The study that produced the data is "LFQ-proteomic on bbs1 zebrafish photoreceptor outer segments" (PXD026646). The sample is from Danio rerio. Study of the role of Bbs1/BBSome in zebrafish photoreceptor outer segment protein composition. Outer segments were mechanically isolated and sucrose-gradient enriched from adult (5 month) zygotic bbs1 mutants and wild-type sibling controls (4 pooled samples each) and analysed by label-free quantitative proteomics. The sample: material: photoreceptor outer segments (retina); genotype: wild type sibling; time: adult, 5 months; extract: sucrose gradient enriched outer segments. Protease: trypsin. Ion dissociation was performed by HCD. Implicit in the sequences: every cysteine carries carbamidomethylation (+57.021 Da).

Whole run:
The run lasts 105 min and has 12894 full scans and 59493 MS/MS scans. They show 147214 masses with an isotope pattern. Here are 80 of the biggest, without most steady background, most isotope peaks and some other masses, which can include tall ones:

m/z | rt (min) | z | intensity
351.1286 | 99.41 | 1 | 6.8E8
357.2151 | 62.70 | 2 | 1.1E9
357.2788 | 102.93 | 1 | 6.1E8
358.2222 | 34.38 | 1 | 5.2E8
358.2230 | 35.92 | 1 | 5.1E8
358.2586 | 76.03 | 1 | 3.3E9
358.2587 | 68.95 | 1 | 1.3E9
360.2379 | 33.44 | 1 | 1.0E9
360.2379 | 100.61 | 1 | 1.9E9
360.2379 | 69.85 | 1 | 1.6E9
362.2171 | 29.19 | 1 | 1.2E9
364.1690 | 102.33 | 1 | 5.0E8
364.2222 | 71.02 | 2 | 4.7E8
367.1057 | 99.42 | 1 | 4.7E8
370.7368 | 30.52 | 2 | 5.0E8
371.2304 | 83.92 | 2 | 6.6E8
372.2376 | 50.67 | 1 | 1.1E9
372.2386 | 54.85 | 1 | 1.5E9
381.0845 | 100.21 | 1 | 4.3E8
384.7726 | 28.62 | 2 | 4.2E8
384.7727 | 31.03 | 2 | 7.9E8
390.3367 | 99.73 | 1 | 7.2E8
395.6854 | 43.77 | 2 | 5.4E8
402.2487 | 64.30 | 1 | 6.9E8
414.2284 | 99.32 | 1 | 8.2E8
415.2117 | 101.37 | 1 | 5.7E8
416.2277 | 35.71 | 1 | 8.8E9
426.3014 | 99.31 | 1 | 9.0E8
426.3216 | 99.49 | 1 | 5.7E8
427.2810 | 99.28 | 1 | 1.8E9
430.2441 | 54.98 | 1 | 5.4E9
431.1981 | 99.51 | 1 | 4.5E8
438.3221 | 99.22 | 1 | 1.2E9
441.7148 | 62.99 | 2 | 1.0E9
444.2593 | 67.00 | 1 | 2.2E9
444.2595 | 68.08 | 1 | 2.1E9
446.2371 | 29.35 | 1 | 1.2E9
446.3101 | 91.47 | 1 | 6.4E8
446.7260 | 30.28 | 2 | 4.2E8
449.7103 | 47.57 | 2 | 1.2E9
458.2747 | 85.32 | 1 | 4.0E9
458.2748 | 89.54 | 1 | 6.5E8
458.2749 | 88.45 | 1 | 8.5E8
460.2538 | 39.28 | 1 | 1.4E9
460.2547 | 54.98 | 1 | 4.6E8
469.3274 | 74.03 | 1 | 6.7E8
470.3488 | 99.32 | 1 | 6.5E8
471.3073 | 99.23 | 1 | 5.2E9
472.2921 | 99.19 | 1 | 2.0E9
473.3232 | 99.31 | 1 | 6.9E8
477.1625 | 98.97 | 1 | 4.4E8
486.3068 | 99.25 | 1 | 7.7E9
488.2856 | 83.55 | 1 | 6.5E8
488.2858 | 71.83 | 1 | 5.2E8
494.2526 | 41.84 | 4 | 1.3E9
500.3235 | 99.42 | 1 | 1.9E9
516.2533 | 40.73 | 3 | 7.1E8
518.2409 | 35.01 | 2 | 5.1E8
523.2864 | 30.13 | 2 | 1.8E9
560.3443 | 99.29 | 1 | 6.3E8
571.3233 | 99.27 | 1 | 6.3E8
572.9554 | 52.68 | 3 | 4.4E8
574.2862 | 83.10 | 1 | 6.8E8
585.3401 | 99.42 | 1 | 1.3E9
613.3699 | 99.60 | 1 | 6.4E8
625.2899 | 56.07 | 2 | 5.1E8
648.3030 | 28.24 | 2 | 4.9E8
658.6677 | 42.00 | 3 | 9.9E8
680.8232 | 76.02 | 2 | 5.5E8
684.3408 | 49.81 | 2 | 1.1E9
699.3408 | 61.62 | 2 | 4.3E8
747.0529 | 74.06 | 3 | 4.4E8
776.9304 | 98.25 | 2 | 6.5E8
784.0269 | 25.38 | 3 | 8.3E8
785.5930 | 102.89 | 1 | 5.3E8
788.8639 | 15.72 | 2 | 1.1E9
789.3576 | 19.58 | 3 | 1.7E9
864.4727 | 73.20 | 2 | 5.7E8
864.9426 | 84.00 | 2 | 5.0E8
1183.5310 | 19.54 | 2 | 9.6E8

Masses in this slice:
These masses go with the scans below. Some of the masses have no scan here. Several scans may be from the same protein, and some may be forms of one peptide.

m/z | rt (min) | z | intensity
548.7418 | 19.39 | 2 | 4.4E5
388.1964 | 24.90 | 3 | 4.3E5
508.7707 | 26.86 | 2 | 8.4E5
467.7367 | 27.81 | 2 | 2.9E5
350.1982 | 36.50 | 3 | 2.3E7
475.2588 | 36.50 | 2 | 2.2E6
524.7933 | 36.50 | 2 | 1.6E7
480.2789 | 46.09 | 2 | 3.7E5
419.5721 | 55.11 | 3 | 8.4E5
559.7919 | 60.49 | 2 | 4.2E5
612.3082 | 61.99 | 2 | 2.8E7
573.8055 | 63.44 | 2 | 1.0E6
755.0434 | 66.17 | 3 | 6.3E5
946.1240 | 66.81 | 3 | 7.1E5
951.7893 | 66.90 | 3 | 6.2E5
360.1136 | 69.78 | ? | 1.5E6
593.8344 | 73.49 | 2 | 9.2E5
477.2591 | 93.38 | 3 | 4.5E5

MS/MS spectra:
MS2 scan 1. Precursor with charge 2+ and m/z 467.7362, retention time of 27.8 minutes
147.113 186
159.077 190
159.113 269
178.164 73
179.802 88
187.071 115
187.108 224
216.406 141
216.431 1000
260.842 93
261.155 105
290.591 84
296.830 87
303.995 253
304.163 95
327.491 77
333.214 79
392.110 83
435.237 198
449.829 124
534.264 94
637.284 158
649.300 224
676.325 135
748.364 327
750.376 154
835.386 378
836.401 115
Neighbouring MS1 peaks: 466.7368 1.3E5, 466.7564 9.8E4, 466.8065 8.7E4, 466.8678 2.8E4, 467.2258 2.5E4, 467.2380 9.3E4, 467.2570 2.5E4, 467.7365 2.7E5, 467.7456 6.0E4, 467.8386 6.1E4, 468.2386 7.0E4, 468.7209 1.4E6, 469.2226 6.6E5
Fragment ions: 147.113 (y1+ +K); 261.155 (y2+ +N); 534.264 (y4+ +CI); 649.300 (y5+ +D); 748.364 (y6+ +V); 835.386 (y7+ +S); 187.108 (b2+ +VS); 159.113 (a2+)
Candidate: VSVDCINK 0.99
From: Si:dkey-30j16.3 (synpra, E7FGY3)

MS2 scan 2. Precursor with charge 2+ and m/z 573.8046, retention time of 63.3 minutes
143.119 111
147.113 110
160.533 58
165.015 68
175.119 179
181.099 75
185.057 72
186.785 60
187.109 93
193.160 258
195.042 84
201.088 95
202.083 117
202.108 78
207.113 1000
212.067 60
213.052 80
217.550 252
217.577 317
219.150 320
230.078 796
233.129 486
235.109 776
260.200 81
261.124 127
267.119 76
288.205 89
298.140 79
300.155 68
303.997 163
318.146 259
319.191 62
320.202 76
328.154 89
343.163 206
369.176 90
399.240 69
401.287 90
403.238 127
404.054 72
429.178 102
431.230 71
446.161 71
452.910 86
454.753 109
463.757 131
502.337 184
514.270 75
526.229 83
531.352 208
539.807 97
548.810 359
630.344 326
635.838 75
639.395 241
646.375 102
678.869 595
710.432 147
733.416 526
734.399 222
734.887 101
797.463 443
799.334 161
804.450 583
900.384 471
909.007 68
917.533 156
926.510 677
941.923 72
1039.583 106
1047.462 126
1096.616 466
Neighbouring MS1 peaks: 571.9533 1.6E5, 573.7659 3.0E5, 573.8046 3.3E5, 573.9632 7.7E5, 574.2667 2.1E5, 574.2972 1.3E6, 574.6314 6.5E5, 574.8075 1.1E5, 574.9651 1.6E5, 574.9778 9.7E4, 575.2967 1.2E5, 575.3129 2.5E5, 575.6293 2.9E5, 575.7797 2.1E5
Fragment ions: 147.113 (y1+ +K); 260.200 (y2+ +L); 531.352 (y5+ +LGT); 646.375 (y6+ +D); 733.416 (y7+ +S); 804.450 (y8+ +A); 917.533 (y9+ +L); 230.078 (b2+ +DN); 343.163 (b3+ +L); 212.067 (b2-H2O+); 213.052 (b2-NH3+); 202.083 (a2+)
Candidate: DNLASDLGTLK 0.99
From: Glial fibrillary acidic protein (gfap, Q58EE9)

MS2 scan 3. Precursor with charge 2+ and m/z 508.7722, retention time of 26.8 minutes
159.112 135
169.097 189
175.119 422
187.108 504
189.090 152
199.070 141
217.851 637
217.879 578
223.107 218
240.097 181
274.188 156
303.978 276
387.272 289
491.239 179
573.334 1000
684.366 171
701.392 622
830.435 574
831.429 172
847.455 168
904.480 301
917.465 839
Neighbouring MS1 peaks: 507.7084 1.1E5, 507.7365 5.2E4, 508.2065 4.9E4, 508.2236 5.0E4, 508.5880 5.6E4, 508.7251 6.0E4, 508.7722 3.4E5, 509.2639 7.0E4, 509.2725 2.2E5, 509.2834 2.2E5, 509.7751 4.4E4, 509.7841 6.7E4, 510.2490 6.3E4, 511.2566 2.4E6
Fragment ions: 175.119 (y1+ +R); 274.188 (y2+ +V); 387.272 (y3+ +L); 573.334 (y5+ +GE); 701.392 (y6+ +Q); 830.435 (y7+ +E); 917.465 (y8+ +S); 187.108 (b2+ +VS); 684.366 (y6-NH3+); 169.097 (b2-H2O+); 159.112 (a2+)
Candidate: VSEQGELVR 0.99
From: Bifunctional glutamate/proline--tRNA ligase (eprs1, A0A8M3ARK1)

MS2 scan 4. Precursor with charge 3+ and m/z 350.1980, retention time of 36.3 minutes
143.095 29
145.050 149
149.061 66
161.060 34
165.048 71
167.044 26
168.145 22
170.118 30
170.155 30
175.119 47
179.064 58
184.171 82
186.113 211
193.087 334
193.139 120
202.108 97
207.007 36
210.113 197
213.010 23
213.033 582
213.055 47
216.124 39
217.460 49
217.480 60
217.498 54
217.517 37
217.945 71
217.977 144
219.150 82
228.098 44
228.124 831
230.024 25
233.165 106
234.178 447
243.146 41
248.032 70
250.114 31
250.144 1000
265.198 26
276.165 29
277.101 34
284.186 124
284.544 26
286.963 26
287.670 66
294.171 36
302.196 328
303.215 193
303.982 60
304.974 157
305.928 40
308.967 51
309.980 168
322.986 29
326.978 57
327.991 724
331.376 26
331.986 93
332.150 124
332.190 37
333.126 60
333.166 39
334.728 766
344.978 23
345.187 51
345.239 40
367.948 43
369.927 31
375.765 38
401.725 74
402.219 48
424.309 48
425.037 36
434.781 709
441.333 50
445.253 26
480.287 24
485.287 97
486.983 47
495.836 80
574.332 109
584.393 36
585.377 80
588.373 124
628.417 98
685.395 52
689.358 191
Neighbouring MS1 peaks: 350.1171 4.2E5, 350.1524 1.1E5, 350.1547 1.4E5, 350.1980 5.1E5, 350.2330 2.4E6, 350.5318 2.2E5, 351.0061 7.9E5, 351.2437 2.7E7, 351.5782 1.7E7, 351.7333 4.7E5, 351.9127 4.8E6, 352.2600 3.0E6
Fragment ions: 175.119 (y1+ +R); 303.215 (y2+ +K); 574.332 (y5+ +GVD); 287.670 (y5++); 689.358 (y6+ +D); 345.187 (y6++); 401.725 (y7++ +L); 219.150 (a2+)
Candidate: VFLDGVDKR 0.90
From: ADP/ATP translocase (slc25a5, Q8JHI0)

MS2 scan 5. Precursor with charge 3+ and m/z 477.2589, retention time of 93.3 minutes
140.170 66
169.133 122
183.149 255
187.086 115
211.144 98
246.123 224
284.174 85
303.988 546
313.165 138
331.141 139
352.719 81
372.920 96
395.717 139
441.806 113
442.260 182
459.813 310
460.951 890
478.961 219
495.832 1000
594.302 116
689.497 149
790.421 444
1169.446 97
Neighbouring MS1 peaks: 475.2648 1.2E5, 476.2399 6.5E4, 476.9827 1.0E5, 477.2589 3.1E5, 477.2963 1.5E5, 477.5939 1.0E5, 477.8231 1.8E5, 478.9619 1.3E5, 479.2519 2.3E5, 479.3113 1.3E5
Fragment ions: 284.174 (y2+ +HK); 594.302 (y4+ +FY); 790.421 (y6+ +PV); 395.717 (y6++); 331.141 (b3+ +SWG); 246.123 (a2+)
Candidate: SWGVPIPVFYHK 0.90
From: isoleucine--tRNA ligase (iars2, F1QUQ0)

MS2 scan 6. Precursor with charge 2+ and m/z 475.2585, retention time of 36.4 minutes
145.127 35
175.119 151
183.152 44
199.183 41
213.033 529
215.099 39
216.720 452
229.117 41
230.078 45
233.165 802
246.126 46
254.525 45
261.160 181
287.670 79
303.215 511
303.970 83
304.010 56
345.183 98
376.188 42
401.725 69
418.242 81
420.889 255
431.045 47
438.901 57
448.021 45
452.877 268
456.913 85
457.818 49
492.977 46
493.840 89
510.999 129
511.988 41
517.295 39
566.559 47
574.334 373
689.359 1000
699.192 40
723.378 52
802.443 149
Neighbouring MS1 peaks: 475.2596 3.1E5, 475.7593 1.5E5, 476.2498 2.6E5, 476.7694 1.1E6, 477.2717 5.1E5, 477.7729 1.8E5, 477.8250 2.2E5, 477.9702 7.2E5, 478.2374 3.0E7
Relative to scan 4, this peptide measures about 99.07 Da lighter. The two peak together, so the shorter may have broken off the longer in the ion source. Recurring here: scan 4's y1+, y2+, y5+, y5++, y6+, y6++ and y7++.
Fragment ions: 175.119 (y1+ +R); 303.215 (y2+ +K); 418.242 (y3+ +D); 574.334 (y5+ +GV); 287.670 (y5++); 689.359 (y6+ +D); 345.183 (y6++); 802.443 (y7+ +L); 401.725 (y7++); 261.160 (b2+ +FL); 376.188 (b3+ +D); 233.165 (a2+); 229.117 (internal LD)
Candidate: FLDGVDKR 0.99
From: ADP/ATP translocase (slc25a5, Q8JHI0)

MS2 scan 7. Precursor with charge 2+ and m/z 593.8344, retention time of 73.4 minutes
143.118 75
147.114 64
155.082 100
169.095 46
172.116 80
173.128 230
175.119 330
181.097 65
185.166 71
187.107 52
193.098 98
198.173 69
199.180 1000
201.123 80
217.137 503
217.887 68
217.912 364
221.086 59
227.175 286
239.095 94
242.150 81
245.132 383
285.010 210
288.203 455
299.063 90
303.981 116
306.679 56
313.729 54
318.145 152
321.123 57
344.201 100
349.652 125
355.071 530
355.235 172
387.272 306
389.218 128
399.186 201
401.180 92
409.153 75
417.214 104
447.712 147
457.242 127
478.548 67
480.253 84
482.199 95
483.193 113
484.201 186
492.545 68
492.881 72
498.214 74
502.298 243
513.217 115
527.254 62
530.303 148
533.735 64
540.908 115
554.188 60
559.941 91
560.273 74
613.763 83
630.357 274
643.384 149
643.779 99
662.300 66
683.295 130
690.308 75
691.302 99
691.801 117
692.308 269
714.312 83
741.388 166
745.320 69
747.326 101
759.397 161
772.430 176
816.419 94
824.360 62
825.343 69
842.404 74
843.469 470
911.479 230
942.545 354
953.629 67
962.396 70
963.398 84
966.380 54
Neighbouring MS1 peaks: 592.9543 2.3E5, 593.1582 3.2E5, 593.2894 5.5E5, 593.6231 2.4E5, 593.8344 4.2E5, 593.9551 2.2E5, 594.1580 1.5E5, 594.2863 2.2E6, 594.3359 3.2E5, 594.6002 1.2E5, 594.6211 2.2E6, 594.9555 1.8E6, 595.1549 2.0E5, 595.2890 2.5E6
Fragment ions: 175.119 (y1+ +R); 288.203 (y2+ +L); 530.303 (y4+ +NQ); 643.384 (y5+ +L); 772.430 (y6+ +E); 843.469 (y7+ +A); 942.545 (y8+ +V); 245.132 (b2+ +ML); 344.201 (b3+ +V); 217.137 (a2+)
Candidate: MLVAELNQLR 0.99
From: Glial fibrillary acidic protein (gfap, Q58EE9)

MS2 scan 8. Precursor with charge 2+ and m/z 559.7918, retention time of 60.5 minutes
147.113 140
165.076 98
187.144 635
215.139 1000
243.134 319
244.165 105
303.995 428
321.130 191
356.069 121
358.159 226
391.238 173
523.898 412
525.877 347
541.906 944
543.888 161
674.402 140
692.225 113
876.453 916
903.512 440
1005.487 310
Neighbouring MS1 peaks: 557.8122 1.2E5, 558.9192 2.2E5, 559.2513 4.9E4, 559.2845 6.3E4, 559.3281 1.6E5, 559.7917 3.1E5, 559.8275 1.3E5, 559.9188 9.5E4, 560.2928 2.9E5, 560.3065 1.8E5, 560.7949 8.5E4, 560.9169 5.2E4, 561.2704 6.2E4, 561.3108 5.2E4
Fragment ions: 147.113 (y1+ +K); 391.238 (y3+ +ML); 876.453 (y7+); 1005.487 (y8+ +E); 243.134 (b2+ +LE); 358.159 (b3+ +D); 215.139 (a2+)
Candidate: LEDEIQMLK 0.98
From: Glial fibrillary acidic protein (gfap, Q58EE9)

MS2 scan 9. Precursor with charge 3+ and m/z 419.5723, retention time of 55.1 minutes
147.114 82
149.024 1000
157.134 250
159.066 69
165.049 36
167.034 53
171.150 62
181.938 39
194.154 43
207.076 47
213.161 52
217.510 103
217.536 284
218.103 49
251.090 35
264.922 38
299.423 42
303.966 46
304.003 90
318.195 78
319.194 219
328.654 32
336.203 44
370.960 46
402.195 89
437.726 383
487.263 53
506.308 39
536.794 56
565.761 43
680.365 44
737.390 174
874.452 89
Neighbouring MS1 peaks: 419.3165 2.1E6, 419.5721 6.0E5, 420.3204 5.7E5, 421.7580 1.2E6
Fragment ions: 147.114 (y1+ +K); 680.365 (y6+); 737.390 (y7+ +G); 874.452 (y8+ +H); 437.726 (y8++); 487.263 (y9++ +V); 536.794 (y10++ +V); 157.134 (a2+); 336.203 (internal VVH)
Candidate: ALVVHGFAVSEK 0.99
From: isoleucine--tRNA ligase (iars2, F1QUQ0)

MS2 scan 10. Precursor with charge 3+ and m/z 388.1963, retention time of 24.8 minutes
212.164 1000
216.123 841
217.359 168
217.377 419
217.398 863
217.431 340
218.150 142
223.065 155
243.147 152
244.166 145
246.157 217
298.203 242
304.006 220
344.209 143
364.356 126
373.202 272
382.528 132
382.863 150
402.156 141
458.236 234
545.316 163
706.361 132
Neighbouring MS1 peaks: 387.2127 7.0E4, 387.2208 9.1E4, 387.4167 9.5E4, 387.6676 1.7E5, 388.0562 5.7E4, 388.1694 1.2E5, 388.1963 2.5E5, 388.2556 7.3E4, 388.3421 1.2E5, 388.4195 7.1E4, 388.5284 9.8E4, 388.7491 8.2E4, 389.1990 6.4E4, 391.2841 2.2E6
Fragment ions: nothing assigned
Candidate: no peptide assigned

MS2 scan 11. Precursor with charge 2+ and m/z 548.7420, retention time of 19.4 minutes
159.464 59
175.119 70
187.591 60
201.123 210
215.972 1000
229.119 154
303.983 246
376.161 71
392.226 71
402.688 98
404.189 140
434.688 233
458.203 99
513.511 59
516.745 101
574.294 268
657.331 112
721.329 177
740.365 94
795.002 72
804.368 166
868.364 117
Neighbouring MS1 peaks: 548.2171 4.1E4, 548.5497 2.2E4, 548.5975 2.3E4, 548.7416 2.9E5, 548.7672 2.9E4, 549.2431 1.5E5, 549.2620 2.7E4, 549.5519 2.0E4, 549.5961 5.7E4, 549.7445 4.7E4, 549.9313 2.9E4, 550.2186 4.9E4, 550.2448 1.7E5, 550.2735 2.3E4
Fragment ions: 175.119 (y1+ +R); 404.189 (y3+ +ND); 574.294 (y5+ +GL); 721.329 (y6+ +M(ox)); 868.364 (y7+ +M(ox)); 434.688 (y7++); 229.119 (b2+ +VE); 657.331 (y6-CH4SO+); 804.368 (y7-CH4SO+); 402.688 (y7-CH4SO++); 201.123 (a2+); 516.745 (prec-CH4SO++)
Candidate: VEM(ox)M(ox)GLNDR 0.99
From: Glial fibrillary acidic protein (gfap, Q58EE9)

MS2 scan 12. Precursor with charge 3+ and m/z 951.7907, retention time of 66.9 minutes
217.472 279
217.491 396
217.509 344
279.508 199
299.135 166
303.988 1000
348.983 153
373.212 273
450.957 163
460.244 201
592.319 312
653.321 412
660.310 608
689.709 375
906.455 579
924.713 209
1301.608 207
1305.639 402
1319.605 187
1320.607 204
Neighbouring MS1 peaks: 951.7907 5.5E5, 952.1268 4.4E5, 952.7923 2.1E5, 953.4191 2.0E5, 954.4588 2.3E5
Fragment ions: nothing assigned
Candidate: unknown

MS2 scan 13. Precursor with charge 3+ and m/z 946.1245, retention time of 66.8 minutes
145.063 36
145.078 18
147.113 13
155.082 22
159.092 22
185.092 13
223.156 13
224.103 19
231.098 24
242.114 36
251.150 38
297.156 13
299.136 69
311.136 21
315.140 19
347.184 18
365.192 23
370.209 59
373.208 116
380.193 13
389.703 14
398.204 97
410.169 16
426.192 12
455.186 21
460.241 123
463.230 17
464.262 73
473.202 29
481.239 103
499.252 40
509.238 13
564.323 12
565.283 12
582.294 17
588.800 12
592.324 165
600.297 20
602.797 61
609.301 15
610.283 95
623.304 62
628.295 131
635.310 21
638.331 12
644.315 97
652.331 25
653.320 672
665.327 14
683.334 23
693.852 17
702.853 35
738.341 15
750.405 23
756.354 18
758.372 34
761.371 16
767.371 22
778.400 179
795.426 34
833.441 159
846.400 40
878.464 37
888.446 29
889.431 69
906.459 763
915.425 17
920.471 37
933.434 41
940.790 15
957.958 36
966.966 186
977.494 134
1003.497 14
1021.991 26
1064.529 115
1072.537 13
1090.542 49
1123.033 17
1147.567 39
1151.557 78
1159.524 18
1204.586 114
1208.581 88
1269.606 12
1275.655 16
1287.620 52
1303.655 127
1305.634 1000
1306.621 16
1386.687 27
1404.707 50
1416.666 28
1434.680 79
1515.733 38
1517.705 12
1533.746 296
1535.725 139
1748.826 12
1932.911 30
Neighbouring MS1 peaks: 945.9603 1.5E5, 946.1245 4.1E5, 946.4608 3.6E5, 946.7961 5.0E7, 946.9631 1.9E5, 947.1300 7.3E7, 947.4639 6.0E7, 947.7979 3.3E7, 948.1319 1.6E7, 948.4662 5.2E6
Fragment ions: nothing assigned
Candidate: no confident match

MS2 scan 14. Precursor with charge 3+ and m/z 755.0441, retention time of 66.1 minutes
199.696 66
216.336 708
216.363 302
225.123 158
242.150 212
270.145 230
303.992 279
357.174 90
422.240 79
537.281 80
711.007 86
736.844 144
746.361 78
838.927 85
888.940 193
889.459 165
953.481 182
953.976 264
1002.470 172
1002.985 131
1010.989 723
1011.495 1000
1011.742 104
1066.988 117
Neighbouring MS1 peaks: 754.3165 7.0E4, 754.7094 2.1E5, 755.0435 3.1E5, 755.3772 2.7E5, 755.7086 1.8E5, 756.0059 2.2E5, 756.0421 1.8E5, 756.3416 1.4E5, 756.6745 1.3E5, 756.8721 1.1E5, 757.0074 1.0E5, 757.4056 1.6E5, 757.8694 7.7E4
Fragment ions: 537.281 (y4+); 746.361 (y12++); 888.940 (y15++ +TAL); 953.481 (y16++ +E); 1010.989 (y17++ +D); 242.150 (b2+ +LQ); 357.174 (b3+ +D); 1002.470 (y17-NH3++); 225.123 (b2-NH3+); 953.976 (y16++ 13C); 1011.495 (y17++ 13C)
Candidate: LQDETALRQEAENNLNTFR as its M+1 isotope 0.90
From: Glial fibrillary acidic protein (gfap, Q58EE9)

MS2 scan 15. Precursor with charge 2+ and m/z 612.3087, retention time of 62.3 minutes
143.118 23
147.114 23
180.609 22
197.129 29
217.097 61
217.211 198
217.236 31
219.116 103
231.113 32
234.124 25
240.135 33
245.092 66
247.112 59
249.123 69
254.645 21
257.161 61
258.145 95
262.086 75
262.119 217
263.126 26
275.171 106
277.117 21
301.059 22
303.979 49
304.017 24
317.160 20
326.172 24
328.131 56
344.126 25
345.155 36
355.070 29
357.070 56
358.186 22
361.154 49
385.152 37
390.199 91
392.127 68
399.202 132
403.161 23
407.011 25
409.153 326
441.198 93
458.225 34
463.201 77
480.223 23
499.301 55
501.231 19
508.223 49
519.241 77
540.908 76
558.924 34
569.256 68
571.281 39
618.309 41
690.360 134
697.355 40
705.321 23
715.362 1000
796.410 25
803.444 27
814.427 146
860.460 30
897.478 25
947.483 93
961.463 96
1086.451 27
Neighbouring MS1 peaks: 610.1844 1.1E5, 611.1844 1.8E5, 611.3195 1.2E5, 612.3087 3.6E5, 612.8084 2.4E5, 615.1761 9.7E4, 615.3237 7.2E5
Fragment ions: 147.114 (y1+ +K); 690.360 (y6+); 803.444 (y7+ +L); 860.460 (y8+ +G); 947.483 (y9+ +S); 277.117 (b2+ +EF); 705.321 (b7+); 403.161 (b4-H2O+); 249.123 (a2+)
Candidate: EFSGLGNCLVK 0.90
From: ADP/ATP translocase (slc25a5, Q8JHI0)

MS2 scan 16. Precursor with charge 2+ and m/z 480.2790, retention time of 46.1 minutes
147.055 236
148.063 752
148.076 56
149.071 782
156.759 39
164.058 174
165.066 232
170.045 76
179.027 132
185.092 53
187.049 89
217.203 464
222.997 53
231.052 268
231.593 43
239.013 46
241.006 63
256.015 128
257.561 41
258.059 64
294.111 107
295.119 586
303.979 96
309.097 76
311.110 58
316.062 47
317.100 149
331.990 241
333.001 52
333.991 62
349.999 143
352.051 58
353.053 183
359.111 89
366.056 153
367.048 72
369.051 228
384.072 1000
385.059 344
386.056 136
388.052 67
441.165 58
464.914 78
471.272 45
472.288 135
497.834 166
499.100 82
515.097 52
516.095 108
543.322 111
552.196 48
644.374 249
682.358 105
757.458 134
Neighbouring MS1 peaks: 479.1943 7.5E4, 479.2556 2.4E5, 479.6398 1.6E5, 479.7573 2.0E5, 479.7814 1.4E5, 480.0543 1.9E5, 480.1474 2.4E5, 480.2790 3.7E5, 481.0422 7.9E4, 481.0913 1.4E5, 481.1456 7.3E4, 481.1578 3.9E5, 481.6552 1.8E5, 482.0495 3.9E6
Fragment ions: 543.322 (y5+); 644.374 (y6+ +T); 757.458 (y7+ +L); 185.092 (b2-H2O+); 471.272 (prec-H2O++)
Candidate: TTLTSALPR 0.90
From: isoleucine--tRNA ligase (iars2, F1QUQ0)

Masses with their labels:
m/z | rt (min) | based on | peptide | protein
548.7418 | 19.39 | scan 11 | VEM(ox)M(ox)GLNDR | gfap
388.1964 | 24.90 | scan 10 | not assigned | -
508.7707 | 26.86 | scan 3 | VSEQGELVR | eprs1
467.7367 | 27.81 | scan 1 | VSVDCINK | synpra
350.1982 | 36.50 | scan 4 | VFLDGVDKR | slc25a5
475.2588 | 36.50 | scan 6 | FLDGVDKR | slc25a5
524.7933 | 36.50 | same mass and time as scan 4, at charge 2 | VFLDGVDKR | slc25a5
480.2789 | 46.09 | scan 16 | TTLTSALPR | iars2
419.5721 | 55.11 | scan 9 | ALVVHGFAVSEK | iars2
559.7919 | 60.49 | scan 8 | LEDEIQMLK | gfap
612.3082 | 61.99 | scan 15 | EFSGLGNCLVK | slc25a5
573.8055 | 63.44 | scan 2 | DNLASDLGTLK | gfap
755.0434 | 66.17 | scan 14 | LQDETALRQEAENNLNTFR as its M+1 isotope | gfap
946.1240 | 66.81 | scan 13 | not assigned | -
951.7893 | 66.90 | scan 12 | not assigned | -
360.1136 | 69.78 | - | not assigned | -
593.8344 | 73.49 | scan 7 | MLVAELNQLR | gfap
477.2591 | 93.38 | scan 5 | SWGVPIPVFYHK | iars2

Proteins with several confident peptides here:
- Scans 2, 7, 8, 11 and 14: 5 peptides of Glial fibrillary acidic protein (gfap, Q58EE9). These scans cover residues 83-91, 108-117, 154-164, 167-185 and 343-351 of its 444 residues.
- Scans 4, 6 and 15: 3 peptides of ADP/ATP translocase (slc25a5, Q8JHI0). These scans cover residues 98-106 and 153-163 of its 298 residues.
- Scans 5, 9 and 16: 3 peptides of isoleucine--tRNA ligase (iars2, F1QUQ0). These scans cover residues 496-507, 619-630 and 908-916 of its 983 residues.